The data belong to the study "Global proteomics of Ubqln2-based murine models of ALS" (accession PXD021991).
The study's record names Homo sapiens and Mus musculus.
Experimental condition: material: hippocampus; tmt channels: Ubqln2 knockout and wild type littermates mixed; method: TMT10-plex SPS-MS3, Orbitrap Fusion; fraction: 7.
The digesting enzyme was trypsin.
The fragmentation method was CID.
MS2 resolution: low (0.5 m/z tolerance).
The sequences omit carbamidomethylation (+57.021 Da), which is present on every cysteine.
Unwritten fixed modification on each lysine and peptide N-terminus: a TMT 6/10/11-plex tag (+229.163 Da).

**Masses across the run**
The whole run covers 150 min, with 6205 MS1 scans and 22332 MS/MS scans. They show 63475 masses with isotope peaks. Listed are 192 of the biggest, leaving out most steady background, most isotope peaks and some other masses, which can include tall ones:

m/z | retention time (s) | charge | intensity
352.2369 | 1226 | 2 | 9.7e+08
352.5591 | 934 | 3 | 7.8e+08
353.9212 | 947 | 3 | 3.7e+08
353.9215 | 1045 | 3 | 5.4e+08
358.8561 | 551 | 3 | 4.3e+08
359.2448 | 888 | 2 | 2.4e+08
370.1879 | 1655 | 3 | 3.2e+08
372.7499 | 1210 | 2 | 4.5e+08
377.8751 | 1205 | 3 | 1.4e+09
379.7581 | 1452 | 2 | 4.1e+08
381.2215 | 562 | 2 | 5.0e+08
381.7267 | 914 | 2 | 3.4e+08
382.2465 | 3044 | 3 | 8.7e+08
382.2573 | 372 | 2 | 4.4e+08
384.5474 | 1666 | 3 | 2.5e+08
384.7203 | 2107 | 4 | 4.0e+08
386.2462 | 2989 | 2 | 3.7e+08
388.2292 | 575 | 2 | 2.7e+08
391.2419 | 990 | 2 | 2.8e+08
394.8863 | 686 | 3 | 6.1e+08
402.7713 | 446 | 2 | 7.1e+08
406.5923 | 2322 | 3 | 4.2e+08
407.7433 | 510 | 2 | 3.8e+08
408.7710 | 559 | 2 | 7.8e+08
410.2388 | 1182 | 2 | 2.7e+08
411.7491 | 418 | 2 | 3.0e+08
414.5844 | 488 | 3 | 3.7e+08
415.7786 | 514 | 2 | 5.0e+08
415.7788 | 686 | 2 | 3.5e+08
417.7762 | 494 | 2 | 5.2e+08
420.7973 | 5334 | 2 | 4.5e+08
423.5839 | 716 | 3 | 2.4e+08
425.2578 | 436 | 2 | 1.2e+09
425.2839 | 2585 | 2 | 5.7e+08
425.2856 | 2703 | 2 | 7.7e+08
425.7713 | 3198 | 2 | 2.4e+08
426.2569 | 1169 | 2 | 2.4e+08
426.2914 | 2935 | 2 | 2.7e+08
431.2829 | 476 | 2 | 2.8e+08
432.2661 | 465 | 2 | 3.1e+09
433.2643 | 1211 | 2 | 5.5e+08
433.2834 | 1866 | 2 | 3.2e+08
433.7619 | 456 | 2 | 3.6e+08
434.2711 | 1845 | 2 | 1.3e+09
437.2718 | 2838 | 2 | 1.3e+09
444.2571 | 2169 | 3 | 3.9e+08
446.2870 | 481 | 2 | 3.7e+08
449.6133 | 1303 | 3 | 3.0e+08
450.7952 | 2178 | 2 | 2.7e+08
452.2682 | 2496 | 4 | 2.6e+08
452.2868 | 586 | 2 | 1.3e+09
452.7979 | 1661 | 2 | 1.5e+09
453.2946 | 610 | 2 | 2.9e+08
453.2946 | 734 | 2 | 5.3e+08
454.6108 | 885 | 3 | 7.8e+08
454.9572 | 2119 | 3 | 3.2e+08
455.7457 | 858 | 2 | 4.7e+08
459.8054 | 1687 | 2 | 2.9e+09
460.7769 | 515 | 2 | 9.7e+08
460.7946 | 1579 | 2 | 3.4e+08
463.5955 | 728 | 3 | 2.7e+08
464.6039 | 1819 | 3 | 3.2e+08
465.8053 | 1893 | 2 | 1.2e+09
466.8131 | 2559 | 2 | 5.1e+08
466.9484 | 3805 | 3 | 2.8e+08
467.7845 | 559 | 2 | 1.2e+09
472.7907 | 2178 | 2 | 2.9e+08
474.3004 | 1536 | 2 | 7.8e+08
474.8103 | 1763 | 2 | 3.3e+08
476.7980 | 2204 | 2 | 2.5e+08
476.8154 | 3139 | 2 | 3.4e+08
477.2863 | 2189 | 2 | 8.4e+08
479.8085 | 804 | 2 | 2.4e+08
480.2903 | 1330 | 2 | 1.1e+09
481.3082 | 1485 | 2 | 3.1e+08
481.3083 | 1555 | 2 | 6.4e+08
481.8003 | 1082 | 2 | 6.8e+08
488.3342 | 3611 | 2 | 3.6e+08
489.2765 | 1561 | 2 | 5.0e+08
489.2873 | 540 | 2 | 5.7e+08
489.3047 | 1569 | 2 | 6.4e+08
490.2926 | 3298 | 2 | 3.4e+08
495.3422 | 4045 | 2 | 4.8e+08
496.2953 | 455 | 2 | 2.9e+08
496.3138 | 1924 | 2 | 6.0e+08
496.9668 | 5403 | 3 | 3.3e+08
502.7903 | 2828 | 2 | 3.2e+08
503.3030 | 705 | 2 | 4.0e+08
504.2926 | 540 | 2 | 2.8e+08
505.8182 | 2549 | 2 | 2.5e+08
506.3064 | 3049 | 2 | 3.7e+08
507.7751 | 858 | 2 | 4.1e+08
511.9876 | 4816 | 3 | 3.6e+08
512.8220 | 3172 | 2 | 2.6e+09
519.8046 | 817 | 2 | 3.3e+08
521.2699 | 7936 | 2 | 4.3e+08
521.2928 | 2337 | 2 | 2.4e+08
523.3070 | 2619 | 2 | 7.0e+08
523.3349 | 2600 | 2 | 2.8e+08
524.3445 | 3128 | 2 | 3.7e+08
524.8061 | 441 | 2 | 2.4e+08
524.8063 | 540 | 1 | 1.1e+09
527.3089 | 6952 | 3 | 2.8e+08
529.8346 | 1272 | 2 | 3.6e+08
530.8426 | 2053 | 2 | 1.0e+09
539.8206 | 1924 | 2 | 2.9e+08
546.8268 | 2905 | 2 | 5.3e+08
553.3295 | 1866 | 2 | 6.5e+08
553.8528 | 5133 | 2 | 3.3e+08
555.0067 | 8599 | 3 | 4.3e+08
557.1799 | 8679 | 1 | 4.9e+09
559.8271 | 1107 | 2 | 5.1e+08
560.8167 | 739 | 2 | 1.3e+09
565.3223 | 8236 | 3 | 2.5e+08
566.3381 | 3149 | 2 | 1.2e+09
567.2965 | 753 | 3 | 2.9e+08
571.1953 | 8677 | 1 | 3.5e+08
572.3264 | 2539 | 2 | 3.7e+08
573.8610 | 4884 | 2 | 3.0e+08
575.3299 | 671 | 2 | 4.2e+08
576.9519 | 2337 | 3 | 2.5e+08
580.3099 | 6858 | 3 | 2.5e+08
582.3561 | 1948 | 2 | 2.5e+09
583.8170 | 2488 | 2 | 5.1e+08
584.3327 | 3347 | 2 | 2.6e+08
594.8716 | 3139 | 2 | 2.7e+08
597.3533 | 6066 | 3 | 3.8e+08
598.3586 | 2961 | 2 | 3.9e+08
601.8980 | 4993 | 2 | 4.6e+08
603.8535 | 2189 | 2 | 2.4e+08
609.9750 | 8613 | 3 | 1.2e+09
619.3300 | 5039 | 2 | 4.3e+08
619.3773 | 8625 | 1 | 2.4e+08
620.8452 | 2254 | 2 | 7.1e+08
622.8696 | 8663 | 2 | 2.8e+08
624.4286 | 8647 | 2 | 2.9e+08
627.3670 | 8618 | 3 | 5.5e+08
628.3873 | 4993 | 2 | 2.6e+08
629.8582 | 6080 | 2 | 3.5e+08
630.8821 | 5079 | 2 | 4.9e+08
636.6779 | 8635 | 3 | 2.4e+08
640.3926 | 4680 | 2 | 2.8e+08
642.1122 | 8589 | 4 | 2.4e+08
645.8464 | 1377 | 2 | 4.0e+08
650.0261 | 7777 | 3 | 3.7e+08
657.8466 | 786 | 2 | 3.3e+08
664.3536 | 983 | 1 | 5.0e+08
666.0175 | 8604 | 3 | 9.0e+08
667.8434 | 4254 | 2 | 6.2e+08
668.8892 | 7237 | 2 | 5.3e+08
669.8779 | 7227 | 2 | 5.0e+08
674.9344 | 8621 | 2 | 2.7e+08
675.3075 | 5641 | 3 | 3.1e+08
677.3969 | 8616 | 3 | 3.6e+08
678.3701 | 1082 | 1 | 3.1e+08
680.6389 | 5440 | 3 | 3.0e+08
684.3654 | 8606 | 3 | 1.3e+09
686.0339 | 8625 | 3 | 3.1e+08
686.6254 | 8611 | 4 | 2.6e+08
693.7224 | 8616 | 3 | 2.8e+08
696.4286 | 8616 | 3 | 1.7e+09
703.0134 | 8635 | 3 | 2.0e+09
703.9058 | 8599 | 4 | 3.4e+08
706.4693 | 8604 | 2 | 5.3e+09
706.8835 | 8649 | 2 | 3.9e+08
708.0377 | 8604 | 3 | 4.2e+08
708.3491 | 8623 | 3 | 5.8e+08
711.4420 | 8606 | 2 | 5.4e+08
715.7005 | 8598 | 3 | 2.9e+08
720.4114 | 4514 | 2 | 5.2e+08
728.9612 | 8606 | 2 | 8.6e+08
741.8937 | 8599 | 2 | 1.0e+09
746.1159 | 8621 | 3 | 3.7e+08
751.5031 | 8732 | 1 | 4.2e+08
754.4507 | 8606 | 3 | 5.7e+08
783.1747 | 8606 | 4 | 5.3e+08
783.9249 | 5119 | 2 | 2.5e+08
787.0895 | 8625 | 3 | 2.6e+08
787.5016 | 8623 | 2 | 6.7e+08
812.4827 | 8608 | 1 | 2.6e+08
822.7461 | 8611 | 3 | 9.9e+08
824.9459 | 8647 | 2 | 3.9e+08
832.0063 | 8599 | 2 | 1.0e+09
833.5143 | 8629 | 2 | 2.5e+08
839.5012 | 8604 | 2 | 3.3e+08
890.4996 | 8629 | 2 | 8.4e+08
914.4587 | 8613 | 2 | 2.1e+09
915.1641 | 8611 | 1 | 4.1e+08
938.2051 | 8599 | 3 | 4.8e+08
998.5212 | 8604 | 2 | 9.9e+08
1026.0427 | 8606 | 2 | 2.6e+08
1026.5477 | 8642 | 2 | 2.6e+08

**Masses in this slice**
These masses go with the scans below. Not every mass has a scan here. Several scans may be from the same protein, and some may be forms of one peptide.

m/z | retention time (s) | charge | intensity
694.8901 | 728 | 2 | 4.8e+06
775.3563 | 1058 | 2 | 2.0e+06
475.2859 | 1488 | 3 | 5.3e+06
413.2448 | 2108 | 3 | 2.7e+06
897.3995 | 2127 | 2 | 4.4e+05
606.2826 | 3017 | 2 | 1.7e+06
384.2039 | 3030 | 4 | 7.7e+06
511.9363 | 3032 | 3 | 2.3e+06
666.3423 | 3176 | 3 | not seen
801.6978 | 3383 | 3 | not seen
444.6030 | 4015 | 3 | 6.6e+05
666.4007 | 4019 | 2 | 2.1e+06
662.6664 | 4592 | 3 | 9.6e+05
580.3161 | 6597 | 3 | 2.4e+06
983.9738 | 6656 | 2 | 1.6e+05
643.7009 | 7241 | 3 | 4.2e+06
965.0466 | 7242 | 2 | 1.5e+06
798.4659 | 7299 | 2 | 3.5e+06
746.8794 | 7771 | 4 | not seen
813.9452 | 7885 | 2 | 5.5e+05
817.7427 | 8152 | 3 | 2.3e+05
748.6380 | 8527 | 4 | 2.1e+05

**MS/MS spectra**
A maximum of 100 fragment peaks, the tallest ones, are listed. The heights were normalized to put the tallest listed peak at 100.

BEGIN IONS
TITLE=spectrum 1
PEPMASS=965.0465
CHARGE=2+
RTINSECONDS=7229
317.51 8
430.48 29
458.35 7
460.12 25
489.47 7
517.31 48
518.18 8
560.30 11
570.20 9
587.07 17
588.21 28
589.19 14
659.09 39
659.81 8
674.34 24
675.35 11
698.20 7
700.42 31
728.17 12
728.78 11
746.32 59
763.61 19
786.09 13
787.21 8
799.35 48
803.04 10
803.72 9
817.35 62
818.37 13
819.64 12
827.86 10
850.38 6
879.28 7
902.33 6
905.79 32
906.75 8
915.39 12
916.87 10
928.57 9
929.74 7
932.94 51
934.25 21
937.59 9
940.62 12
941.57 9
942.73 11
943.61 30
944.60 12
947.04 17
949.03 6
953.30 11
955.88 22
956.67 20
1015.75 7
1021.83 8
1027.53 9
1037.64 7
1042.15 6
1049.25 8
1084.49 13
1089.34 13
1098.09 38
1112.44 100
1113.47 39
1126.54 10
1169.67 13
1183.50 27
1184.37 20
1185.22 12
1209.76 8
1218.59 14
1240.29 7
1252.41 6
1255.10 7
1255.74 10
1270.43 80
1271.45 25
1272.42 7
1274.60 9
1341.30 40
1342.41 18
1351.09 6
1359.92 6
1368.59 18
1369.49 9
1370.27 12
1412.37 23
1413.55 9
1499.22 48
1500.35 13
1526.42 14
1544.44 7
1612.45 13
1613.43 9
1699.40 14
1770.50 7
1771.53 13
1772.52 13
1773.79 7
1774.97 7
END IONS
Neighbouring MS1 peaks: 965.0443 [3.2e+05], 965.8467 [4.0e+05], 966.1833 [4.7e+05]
Top candidate: SLSAASAPLVETSTPLR
Chance of being right: 99%
Peak labels: 1112.44 = y(10), 1270.43 = y(12), 817.35 = b(7), 746.32 = b(6), 517.31 = b(3), 799.35 = b(7)-H2O, 1341.30 = y(13), 659.09 = b(5), 1113.47 = y(10) iso1, 588.21 = b(4), 1183.50 = y(11), 1271.45 = y(12) iso1, 674.34 = y(6), 955.88 = parent-H2O 2+, 1184.37 = y(11) iso1, 1342.41 = y(13) iso1, 589.19 = b(4) iso1, 818.37 = b(7) iso1, 728.17 = b(6)-H2O, 560.30 = a(4), 675.35 = y(6) iso1, 1126.54 = b(10), 803.04 = y(7), 1255.74 = b(11), 570.20 = b(4)-H2O, 1027.53 = b(9), 518.18 = b(3) iso1, 1252.41 = y(12)-H2O, 902.33 = y(8)

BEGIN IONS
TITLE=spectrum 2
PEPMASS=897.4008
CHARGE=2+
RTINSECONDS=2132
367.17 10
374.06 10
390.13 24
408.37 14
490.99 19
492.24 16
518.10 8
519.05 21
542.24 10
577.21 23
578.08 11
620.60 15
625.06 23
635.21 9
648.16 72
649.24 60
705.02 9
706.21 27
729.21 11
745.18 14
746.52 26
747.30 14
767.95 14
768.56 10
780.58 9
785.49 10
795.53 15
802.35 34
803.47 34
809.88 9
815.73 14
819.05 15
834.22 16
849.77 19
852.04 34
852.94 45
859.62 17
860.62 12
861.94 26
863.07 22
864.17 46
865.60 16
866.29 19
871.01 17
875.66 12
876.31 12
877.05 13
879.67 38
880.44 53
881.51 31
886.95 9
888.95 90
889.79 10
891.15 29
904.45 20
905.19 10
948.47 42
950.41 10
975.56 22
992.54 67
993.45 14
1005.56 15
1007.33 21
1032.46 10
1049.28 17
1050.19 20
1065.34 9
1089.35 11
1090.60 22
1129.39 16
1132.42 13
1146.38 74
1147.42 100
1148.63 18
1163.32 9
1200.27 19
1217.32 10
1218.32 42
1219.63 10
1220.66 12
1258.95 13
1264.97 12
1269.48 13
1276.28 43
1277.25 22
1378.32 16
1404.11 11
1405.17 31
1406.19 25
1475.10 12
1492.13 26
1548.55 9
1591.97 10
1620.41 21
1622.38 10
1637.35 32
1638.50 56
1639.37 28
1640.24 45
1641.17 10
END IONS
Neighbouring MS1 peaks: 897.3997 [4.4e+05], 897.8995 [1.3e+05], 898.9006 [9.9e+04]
Top candidate: CEEGWTGPACNQR
Chance of being right: 99%
Peak labels: 1146.38 = y(10), 648.16 = y(5) or b(3), 802.35 = y(7), 891.15 = b(5), 390.13 = b(1), 577.21 = y(4), 519.05 = b(2), 1049.28 = b(7), 745.18 = y(6), 1089.35 = y(9), 578.08 = y(4) iso1

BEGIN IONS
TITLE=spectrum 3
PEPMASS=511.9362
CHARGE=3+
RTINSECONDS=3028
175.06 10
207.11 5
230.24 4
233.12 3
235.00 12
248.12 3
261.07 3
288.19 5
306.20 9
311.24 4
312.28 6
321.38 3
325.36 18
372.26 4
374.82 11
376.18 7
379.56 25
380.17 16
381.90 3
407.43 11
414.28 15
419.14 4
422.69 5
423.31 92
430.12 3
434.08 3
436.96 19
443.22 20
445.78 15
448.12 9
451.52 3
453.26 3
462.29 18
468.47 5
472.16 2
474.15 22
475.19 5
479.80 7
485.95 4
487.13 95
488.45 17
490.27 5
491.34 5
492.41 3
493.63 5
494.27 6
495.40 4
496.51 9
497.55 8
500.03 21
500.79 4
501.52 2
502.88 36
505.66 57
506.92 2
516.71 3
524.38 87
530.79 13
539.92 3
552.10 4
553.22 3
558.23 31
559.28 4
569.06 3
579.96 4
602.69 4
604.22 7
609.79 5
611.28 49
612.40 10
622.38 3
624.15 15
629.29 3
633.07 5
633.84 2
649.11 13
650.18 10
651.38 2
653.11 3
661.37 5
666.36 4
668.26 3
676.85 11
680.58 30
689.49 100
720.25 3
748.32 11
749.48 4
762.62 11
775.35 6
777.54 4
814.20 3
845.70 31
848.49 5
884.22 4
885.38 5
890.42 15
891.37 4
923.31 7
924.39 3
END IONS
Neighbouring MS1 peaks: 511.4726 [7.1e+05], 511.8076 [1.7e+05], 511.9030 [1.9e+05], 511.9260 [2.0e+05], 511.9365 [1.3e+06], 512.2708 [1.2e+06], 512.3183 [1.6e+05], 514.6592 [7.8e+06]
Top candidate: AADAMPHHWIR
Chance of being right: 99%
Peak labels: 689.49 = b(5), 487.13 = b(3), 423.31 = y(6) 2+, 524.38 = y(8) 2+, 611.28 = y(4), 558.23 = b(4), 680.58 = b(10) 2+, 474.15 = y(3), 462.29 = b(7) 2+, 624.15 = b(9) 2+, 530.79 = b(8) 2+, 748.32 = y(5), 374.82 = y(5) 2+, 612.40 = y(4) iso1, 175.06 = y(1), 306.20 = y(4) 2+, 923.31 = b(7), 475.19 = y(3) iso1, 288.19 = y(2), 749.48 = y(5) iso1, 559.28 = b(4) iso1, 372.26 = b(2), 924.39 = b(7) iso1

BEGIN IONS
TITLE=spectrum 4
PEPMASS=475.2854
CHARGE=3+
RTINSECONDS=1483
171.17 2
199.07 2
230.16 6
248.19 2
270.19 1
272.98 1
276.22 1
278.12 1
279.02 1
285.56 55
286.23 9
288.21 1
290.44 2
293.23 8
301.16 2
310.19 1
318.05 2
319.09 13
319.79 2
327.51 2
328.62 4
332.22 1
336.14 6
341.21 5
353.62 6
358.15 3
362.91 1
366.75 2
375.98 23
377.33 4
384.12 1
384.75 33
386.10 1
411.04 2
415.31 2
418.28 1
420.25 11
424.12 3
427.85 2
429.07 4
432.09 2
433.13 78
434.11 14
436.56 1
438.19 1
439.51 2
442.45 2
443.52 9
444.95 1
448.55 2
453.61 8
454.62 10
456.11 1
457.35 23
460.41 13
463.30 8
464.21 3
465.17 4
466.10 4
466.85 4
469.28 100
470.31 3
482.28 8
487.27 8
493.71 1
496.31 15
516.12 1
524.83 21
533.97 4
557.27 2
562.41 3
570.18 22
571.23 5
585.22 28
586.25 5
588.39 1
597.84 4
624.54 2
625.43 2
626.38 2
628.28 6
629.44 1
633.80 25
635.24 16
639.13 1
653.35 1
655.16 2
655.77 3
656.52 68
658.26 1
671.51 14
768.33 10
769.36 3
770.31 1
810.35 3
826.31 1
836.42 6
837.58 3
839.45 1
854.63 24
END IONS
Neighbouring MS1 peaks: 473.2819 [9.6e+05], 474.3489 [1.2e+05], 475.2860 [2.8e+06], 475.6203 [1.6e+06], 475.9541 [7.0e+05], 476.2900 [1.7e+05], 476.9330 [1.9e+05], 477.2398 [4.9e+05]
Top candidate: AGVQAPTHGK
Chance of being right: 99%
Peak labels: 469.28 = parent-H2O 3+, 433.13 = y(2), 656.52 = b(5), 285.56 = y(3) 2+, 384.75 = y(5) 2+, 585.22 = b(4), 854.63 = b(7), 457.35 = b(3), 570.18 = y(3), 524.83 = b(9) 2+ or y(8)-H2O 2+, 496.31 = b(8) 2+, 671.51 = y(4), 434.11 = y(2) iso1, 420.25 = y(6) 2+, 768.33 = y(5), 487.27 = b(8)-H2O 2+, 586.25 = b(4) iso1, 571.23 = y(3) iso1, 562.41 = y(9) 2+, 769.36 = y(5) iso1

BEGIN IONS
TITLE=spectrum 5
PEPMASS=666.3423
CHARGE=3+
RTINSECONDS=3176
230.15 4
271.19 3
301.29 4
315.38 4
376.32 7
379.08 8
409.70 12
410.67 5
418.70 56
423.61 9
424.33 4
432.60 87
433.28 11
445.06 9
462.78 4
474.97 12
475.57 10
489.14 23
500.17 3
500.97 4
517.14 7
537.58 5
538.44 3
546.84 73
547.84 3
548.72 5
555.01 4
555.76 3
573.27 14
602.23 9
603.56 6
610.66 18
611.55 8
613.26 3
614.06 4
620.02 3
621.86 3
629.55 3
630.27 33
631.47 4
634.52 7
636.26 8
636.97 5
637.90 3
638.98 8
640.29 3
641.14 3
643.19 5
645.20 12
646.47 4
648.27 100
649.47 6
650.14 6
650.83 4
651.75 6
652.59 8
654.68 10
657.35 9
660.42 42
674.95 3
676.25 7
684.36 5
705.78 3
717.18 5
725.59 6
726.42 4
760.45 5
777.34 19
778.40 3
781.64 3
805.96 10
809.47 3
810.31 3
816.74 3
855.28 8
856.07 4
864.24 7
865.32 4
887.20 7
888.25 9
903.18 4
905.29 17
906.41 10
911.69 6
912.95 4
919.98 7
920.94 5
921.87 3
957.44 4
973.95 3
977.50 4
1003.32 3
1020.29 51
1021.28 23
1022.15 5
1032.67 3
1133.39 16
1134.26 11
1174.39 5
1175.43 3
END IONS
Top candidate: SQQGPHIDQTECVIR
Chance of being right: 99%
Peak labels: 432.60 = b(6) 2+, 546.84 = b(8) 2+, 1020.29 = y(8), 660.42 = parent-H2O 3+, 630.27 = b(4), 489.14 = b(7) 2+, 1021.28 = y(8) iso1, 777.34 = y(6), 610.66 = b(9) 2+, 905.29 = y(7), 1133.39 = y(9), 573.27 = b(3), 1134.26 = y(9) iso1, 805.96 = b(12) 2+, 906.41 = y(7) iso1, 475.57 = y(12) 3+, 445.06 = b(2), 888.25 = y(7)-NH3, 636.26 = y(10) 2+, 864.24 = b(6), 676.25 = y(5), 977.50 = b(7), 865.32 = b(6) iso1, 778.40 = y(6) iso1

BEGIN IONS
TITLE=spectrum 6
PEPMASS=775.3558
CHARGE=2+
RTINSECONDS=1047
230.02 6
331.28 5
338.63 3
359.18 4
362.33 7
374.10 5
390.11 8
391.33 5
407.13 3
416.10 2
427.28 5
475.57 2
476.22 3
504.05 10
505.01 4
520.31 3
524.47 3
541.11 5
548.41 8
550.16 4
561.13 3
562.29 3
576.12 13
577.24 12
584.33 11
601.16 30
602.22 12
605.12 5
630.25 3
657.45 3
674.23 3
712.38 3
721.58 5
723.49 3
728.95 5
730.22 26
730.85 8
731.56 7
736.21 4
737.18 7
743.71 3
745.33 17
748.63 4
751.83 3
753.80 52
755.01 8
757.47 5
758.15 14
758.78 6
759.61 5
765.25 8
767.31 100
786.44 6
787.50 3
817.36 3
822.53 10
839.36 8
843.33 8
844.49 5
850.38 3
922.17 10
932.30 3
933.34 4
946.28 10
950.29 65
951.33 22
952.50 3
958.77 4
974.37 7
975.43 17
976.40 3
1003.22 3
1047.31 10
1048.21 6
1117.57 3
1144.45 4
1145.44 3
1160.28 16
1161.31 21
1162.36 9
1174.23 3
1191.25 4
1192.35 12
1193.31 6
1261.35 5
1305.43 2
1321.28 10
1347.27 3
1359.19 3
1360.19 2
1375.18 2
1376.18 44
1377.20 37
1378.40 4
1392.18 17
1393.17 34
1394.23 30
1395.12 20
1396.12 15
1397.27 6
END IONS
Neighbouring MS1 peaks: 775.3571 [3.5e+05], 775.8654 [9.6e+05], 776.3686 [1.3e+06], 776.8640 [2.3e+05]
Top candidate: EGCPGLCNSNGR
Chance of being right: 90%
Peak labels: 767.31 = parent-NH3 2+, 730.22 = b(5), 975.43 = a(7), 576.12 = b(3), 843.33 = b(6), 548.41 = a(3), 974.37 = y(9), 844.49 = b(6) iso1, 331.28 = a(1), 359.18 = b(1), 712.38 = b(5)-H2O

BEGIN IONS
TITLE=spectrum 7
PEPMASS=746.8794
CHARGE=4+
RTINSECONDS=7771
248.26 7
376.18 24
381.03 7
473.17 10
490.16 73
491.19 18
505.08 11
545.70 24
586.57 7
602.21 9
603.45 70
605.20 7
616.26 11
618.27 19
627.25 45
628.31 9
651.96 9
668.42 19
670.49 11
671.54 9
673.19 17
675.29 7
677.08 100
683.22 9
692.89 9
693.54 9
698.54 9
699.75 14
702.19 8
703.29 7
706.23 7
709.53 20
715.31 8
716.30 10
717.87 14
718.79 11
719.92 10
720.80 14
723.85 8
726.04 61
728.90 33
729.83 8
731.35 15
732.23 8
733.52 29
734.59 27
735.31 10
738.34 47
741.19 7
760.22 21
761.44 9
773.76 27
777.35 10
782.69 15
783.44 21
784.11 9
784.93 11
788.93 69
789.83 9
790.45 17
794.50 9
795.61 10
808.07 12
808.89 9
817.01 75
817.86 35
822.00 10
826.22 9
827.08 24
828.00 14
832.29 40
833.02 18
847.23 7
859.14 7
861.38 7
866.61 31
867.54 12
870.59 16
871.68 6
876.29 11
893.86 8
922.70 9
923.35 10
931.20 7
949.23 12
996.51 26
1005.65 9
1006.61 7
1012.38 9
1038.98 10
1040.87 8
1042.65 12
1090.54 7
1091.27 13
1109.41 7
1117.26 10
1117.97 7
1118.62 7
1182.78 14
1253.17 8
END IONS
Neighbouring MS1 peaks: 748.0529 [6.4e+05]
Top candidate: EGSVASTNDYVSQNYSYSSILNK
Chance of being right: 99%
Peak labels: 677.08 = b(11) 2+, 817.01 = y(12) 2+, 490.16 = y(2), 603.45 = y(3), 627.25 = b(10) 2+, 832.29 = b(14)-H2O 2+, 866.61 = y(13) 2+, 376.18 = y(1), 760.22 = b(6), 491.19 = y(2) iso1, 673.19 = b(5), 716.30 = y(4), 473.17 = y(2)-NH3, 602.21 = b(4), 1005.65 = y(15) 2+, 1090.54 = b(9), 861.38 = b(7)

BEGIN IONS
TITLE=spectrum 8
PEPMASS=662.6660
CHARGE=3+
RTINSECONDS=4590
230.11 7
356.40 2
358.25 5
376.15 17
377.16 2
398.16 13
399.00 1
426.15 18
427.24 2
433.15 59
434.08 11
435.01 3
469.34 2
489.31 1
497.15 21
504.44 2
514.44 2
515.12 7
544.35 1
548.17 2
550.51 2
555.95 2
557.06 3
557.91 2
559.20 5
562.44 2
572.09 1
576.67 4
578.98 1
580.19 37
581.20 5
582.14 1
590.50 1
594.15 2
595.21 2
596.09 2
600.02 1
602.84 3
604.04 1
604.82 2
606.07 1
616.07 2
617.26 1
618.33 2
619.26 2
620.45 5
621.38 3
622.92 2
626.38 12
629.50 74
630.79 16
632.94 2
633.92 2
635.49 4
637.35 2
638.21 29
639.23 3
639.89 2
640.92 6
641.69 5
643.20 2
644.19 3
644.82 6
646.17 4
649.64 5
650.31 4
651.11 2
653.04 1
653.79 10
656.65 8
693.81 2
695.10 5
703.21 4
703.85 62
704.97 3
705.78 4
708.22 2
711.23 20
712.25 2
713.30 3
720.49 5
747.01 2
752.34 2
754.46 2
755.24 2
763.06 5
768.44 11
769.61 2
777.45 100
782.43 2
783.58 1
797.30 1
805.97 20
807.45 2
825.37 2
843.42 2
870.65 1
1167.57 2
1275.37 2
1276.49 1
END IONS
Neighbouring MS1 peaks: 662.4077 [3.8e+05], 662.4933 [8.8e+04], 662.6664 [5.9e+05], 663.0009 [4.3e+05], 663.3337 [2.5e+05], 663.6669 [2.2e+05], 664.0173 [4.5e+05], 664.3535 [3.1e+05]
Top candidate: QPTSEANCSAMFGK
Chance of being right: 99%
Peak labels: 777.45 = b(12) 2+, 629.50 = b(10)-H2O 2+, 703.85 = b(11) 2+, 433.15 = y(2), 580.19 = y(3), 638.21 = b(10) 2+, 805.97 = b(13) 2+ or y(13)-H2O 2+, 711.23 = y(4), 376.15 = y(1), 626.38 = b(4)-NH3, 434.08 = y(2) iso1, 768.44 = b(12)-H2O 2+, 515.12 = y(7) 2+, 581.20 = y(3) iso1, 559.20 = b(8) 2+, 602.84 = b(9) 2+, 843.42 = b(6), 755.24 = b(5)-NH3, 825.37 = b(6)-H2O, 782.43 = y(5), 377.16 = y(1) iso1, 712.25 = y(4) iso1, 783.58 = y(5) iso1

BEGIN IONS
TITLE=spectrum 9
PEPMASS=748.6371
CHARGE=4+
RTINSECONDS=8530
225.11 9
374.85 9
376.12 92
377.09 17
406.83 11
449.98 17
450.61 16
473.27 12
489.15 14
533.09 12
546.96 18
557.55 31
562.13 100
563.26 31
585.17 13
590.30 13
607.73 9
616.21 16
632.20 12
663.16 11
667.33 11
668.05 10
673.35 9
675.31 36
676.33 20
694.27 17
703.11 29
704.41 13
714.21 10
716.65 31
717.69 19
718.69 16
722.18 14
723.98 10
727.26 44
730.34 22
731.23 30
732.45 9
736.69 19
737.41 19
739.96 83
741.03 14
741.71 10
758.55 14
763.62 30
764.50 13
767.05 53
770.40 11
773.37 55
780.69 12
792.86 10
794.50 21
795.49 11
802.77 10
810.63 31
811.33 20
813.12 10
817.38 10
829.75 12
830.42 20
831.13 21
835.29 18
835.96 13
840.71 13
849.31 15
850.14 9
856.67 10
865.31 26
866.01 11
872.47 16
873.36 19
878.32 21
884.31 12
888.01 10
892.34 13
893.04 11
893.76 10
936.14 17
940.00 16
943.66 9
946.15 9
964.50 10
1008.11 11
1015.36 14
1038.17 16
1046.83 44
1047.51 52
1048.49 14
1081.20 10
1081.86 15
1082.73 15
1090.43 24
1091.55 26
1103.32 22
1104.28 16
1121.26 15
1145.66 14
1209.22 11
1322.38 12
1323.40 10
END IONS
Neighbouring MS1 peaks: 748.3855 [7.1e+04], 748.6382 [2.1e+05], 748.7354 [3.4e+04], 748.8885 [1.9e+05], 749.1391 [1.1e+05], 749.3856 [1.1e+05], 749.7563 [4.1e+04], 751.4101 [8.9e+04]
Top candidate: VFVESSETVDHQAAFTDSHLWK
Chance of being right: 99%
Peak labels: 562.13 = y(2), 376.12 = y(1), 773.37 = b(5)-H2O or b(19) 3+, 767.05 = y(11) 2+, 1046.83 = b(17) 2+, 675.31 = y(3), 563.26 = y(2) iso1, 557.55 = y(12) 3+, 810.63 = b(20) 3+, 763.62 = y(18) 3+, 865.31 = b(14) 2+, 1090.43 = b(18) 2+ or b(8)-H2O, 730.34 = b(11) 2+, 878.32 = b(6), 676.33 = y(3) iso1, 835.29 = y(12) 2+, 377.09 = y(1) iso1, 704.41 = b(4), 829.75 = b(13) 2+, 893.04 = y(13) 2+, 1209.22 = y(19) 2+

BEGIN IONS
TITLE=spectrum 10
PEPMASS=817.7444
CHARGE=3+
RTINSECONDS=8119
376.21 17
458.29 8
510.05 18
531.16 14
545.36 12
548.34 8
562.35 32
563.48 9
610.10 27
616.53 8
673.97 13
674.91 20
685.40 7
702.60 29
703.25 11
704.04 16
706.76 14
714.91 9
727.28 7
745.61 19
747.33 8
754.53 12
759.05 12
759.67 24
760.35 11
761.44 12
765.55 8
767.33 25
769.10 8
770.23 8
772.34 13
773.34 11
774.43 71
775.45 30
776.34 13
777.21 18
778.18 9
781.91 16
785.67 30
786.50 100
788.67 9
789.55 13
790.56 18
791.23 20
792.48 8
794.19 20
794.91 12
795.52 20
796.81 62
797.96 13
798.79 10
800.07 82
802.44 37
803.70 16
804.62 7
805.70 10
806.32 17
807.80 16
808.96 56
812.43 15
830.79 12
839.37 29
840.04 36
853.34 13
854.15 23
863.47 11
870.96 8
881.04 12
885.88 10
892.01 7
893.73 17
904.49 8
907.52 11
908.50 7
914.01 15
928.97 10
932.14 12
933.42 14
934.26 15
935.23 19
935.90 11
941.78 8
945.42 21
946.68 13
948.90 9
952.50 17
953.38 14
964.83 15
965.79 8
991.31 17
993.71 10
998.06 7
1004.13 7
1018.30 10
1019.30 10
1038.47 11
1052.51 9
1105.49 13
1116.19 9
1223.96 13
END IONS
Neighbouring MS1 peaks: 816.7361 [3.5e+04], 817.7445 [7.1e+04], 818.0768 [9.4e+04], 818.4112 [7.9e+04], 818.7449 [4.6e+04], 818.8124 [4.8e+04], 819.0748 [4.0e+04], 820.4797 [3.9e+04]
Top candidate: IDYM[Oxidation]LHAEEGLCPDWK
Chance of being right: 95%
Peak labels: 774.43 = y(4), 562.35 = y(2), 775.45 = y(4) iso1, 839.37 = b(12) 2+, 610.10 = b(8) 2+, 759.67 = b(11) 2+, 945.42 = b(14) 2+, 376.21 = y(1), 545.36 = b(7) 2+ or y(2)-NH3, 1038.47 = b(15) 2+, 863.47 = b(5)-H2O, 563.48 = y(2) iso1, 458.29 = b(2)

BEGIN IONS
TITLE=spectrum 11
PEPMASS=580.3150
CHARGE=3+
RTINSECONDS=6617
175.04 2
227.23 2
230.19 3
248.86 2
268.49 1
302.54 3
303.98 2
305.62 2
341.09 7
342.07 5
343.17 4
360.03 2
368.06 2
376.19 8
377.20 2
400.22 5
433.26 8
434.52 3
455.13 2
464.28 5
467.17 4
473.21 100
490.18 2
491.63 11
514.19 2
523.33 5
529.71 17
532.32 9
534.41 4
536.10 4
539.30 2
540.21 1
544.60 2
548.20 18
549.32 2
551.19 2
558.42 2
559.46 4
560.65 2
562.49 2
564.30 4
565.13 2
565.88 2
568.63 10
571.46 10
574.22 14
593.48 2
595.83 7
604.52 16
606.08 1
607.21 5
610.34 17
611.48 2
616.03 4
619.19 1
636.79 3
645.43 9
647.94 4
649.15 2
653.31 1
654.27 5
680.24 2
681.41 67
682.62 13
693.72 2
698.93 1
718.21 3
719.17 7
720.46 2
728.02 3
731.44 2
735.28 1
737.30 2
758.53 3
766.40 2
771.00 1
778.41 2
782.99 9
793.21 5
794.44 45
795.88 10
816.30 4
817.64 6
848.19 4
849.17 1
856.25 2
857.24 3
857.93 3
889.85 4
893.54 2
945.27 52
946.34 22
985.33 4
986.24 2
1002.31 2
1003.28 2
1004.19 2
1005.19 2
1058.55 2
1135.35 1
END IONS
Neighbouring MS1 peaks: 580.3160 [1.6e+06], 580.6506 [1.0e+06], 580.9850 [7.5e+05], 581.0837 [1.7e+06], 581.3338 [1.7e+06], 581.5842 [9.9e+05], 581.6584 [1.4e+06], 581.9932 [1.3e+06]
Top candidate: LGPLALPEDHYER
Chance of being right: 99%
Peak labels: 473.21 = y(7) 2+, 681.41 = b(5), 945.27 = y(7), 794.44 = b(6), 946.34 = y(7) iso1, 610.34 = b(4), 529.71 = y(8) 2+, 574.22 = parent-H2O 3+, 568.63 = b(9) 2+, 782.99 = b(12) 2+, 719.17 = y(5), 400.22 = b(2), 848.19 = y(6), 467.17 = y(3), 636.79 = b(10) 2+, 611.48 = b(4) iso1, 175.04 = y(1), 849.17 = y(6) iso1

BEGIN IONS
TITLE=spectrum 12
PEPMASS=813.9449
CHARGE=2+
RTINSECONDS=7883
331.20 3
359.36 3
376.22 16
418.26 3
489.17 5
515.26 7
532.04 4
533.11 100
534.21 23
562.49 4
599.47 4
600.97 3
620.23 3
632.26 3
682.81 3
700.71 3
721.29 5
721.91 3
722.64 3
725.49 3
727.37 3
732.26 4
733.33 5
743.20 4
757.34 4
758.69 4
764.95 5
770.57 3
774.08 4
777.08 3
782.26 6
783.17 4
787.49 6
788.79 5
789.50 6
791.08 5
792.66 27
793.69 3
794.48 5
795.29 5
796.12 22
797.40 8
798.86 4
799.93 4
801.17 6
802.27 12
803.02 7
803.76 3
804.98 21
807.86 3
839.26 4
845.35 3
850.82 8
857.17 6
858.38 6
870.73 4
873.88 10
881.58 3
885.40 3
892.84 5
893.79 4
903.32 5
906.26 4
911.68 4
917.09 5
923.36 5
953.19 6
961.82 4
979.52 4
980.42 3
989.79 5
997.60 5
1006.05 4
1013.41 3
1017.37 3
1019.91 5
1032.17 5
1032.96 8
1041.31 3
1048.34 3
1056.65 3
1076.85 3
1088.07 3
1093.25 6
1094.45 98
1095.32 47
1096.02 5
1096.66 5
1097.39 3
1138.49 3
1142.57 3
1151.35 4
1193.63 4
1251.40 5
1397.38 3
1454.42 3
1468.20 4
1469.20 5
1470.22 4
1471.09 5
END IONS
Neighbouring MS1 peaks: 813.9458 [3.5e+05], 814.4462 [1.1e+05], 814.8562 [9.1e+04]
Top candidate: TSDPFETMLK
Chance of being right: 99%
Peak labels: 533.11 = b(3), 1094.45 = y(7), 1095.32 = y(7) iso1, 534.21 = b(3) iso1, 804.98 = parent-H2O 2+, 376.22 = y(1), 515.26 = b(3)-H2O, 997.60 = y(6), 1251.40 = b(9), 721.29 = y(4), 489.17 = y(2), 906.26 = b(6), 418.26 = b(2), 1138.49 = b(8), 620.23 = y(3), 331.20 = b(1)

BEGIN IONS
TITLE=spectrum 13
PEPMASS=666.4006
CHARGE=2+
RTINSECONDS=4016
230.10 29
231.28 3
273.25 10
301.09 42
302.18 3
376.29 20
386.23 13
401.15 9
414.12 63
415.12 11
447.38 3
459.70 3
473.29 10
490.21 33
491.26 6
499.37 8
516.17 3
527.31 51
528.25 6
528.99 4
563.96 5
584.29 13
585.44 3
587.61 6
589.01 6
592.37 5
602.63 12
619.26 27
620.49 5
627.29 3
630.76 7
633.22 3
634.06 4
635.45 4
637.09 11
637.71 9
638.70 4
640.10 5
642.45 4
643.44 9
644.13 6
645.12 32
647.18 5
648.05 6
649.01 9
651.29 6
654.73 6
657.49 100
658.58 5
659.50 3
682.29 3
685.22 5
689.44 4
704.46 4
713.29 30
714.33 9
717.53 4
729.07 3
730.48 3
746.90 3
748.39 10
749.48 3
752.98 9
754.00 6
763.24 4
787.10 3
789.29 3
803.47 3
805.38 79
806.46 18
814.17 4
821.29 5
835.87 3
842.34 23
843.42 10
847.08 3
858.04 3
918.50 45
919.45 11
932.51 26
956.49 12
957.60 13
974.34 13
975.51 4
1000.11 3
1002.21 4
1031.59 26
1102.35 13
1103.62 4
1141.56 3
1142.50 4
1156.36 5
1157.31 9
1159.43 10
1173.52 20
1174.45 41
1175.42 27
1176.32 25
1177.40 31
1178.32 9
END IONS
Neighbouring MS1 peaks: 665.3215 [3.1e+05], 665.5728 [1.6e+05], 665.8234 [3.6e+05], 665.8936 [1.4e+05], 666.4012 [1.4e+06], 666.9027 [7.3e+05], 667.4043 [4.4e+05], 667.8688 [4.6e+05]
Top candidate: ALLGEENK
Chance of being right: 99%
Peak labels: 657.49 = parent-H2O 2+, 805.38 = y(5), 414.12 = b(2), 527.31 = b(3), 918.50 = y(6), 301.09 = b(1), 490.21 = y(2), 713.29 = b(5), 619.26 = y(3), 1031.59 = y(7), 842.34 = b(6), 376.29 = y(1), 806.46 = y(5) iso1, 584.29 = b(4), 386.23 = a(2), 956.49 = b(7), 415.12 = b(2) iso1, 919.45 = y(6) iso1, 473.29 = y(2)-NH3, 748.39 = y(4), 273.25 = a(1), 843.42 = b(6) iso1, 714.33 = b(5) iso1, 499.37 = a(3), 491.26 = y(2) iso1, 528.25 = b(3) iso1, 749.48 = y(4) iso1, 516.17 = y(7) 2+, 459.70 = y(6) 2+, 585.44 = b(4) iso1

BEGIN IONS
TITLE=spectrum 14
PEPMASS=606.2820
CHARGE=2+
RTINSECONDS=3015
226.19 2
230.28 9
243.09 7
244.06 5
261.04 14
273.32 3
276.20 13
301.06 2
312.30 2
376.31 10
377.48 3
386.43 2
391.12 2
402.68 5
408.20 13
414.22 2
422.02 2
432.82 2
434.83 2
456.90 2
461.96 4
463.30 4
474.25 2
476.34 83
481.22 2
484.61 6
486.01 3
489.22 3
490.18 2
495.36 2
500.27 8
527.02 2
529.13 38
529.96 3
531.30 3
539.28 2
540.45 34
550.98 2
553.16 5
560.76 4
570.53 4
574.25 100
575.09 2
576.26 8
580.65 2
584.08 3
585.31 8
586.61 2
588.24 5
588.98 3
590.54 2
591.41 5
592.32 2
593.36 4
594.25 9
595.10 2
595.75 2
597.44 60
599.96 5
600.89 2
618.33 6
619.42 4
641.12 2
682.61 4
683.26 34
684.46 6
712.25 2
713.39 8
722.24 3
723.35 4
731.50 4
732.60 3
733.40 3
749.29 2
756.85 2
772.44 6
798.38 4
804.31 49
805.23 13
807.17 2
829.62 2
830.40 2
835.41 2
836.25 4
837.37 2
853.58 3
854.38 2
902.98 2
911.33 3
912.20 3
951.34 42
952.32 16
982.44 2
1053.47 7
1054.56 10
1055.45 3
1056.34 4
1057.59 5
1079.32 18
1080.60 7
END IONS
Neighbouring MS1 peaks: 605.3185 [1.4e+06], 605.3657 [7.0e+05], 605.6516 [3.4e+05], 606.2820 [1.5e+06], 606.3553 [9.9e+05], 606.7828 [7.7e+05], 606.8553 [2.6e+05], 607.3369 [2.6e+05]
Top candidate: EMQDAFQN
Chance of being right: 99%
Peak labels: 597.44 = parent-H2O 2+, 804.31 = b(5), 951.34 = b(6), 1079.32 = b(7), 952.32 = b(6) iso1, 261.04 = y(2), 408.20 = y(3), 805.23 = b(5) iso1, 594.25 = y(5), 576.26 = y(5)-H2O, 243.09 = y(2)-H2O, 618.33 = b(3), 836.25 = y(7)-NH3, 733.40 = b(4), 722.24 = y(6), 391.12 = y(3)-NH3, 595.10 = y(5) iso1, 837.37 = y(7)-NH3 iso1

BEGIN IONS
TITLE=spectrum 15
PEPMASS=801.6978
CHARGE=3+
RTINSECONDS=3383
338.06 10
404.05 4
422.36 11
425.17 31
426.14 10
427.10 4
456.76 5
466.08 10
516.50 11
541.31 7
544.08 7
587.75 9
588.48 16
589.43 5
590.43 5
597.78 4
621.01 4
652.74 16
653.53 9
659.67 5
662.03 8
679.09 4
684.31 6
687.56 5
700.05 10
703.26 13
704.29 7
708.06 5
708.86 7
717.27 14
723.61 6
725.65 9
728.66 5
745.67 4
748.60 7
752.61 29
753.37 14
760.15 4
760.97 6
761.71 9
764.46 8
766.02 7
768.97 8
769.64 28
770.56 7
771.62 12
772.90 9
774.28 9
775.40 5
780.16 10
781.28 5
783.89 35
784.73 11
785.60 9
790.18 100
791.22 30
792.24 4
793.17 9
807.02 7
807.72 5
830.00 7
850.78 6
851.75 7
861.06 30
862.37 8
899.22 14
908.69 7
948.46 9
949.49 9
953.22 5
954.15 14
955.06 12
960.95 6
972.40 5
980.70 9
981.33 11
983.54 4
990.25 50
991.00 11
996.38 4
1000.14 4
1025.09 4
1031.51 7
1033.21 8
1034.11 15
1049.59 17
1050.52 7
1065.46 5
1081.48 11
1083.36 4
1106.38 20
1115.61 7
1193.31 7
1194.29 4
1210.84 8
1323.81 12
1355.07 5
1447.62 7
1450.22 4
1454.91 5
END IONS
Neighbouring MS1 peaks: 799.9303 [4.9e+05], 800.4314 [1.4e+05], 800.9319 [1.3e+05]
Top candidate: VGTGDTTSTGSEQYSDYSYR
Chance of being right: 99%
Peak labels: 790.18 = y(6), 990.25 = b(17) 2+, 425.17 = y(3), 791.22 = y(6) iso1, 1049.59 = b(9), 588.48 = b(11)-H2O 2+ or y(4), 652.74 = b(12)-H2O 2+, 703.26 = y(5), 771.62 = y(13) 2+, 1081.48 = y(8), 426.14 = y(3) iso1, 338.06 = y(2), 948.46 = b(8), 662.03 = b(12) 2+, 1031.51 = b(9)-H2O, 1050.52 = b(9) iso1, 704.29 = y(5) iso1, 953.22 = y(7)

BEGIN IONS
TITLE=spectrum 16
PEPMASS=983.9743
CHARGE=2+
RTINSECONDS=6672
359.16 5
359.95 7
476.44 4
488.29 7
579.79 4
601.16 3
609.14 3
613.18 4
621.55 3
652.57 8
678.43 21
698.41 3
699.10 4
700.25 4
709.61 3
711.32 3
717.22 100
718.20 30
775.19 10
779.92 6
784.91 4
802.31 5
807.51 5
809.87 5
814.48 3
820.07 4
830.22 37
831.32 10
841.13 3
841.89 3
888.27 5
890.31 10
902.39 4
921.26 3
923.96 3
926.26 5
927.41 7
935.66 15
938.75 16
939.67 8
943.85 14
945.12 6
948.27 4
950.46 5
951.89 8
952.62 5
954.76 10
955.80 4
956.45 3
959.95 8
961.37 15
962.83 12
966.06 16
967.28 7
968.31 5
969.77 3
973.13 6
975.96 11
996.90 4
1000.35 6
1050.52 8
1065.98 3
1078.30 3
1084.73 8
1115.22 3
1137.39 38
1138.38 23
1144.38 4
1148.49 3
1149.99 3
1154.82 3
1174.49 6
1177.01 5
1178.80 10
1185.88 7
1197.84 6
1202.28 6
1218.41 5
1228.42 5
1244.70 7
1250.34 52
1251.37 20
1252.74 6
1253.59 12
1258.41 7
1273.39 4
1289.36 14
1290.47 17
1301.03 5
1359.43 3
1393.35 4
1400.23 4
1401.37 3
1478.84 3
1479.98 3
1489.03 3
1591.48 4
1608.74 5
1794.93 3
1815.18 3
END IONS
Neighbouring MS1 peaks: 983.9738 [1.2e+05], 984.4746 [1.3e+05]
Top candidate: EENDIPSCDLSGFVR
Chance of being right: 99%
Peak labels: 717.22 = b(4), 1250.34 = y(11), 1137.39 = y(10), 830.22 = b(5), 718.20 = b(4) iso1, 1138.38 = y(10) iso1, 678.43 = y(6), 1251.37 = y(11) iso1, 1289.36 = b(9), 775.19 = y(7)-H2O, 831.32 = b(5) iso1, 927.41 = b(6), 1174.49 = b(8), 359.16 = b(1), 802.31 = a(5), 1591.48 = y(14)-NH3, 700.25 = b(4)-NH3, 699.10 = b(4)-H2O

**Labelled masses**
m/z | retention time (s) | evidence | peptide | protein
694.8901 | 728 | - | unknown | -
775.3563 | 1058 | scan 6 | EGCPGLCNSNGR | Tenm3
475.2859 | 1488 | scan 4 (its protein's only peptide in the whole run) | AGVQAPTHGK | Uncharacterized protein C11orf87 homolog (Q32M26) (rests on one peptide)
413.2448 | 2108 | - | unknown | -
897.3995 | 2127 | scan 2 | CEEGWTGPACNQR | Tenm3
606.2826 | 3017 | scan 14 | EMQDAFQN | Atp1a2
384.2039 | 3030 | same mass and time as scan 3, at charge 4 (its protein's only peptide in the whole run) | AADAMPHHWIR | Dgke (rests on one peptide)
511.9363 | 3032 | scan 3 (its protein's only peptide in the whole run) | AADAMPHHWIR | Dgke (rests on one peptide)
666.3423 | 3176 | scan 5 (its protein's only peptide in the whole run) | SQQGPHIDQTECVIR | St6galnac5 (rests on one peptide)
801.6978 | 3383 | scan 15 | VGTGDTTSTGSEQYSDYSYR | Pcdh1
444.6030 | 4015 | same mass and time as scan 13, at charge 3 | ALLGEENK | Acadl
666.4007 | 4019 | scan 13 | ALLGEENK | Acadl
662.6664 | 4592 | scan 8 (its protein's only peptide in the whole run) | QPTSEANCSAMFGK | Pds5a (rests on one peptide)
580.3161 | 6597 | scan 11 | LGPLALPEDHYER | Pcdh1
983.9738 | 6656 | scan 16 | EENDIPSCDLSGFVR | Tenm3
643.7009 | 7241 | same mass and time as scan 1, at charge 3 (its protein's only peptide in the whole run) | SLSAASAPLVETSTPLR | Pcsk1n (rests on one peptide)
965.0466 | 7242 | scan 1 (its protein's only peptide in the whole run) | SLSAASAPLVETSTPLR | Pcsk1n (rests on one peptide)
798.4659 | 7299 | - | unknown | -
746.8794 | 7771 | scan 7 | EGSVASTNDYVSQNYSYSSILNK | Usp47
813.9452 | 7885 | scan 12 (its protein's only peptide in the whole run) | TSDPFETMLK | Cyp20a1 (rests on one peptide)
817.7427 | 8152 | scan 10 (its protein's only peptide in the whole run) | IDYM[Oxidation]LHAEEGLCPDWK | Smpd3 (rests on one peptide)
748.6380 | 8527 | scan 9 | VFVESSETVDHQAAFTDSHLWK | Usp47

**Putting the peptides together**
- Scans 2, 6 and 16: 3 peptides of Teneurin-3 (Tenm3, Q9WTS6). These scans cover residues 698-710, 750-761 and 956-970 of its 2715 residues.
- Scans 7 and 9: 2 peptides of Ubiquitin carboxyl-terminal hydrolase 47 (Usp47, Q8BY87). These scans cover residues 160-182 and 792-813 of its 1376 residues.
- Scans 11 and 15: 2 peptides of Protocadherin 1 (Pcdh1, F7BJK1). These scans cover residues 843-862 and 918-930 of its 1077 residues.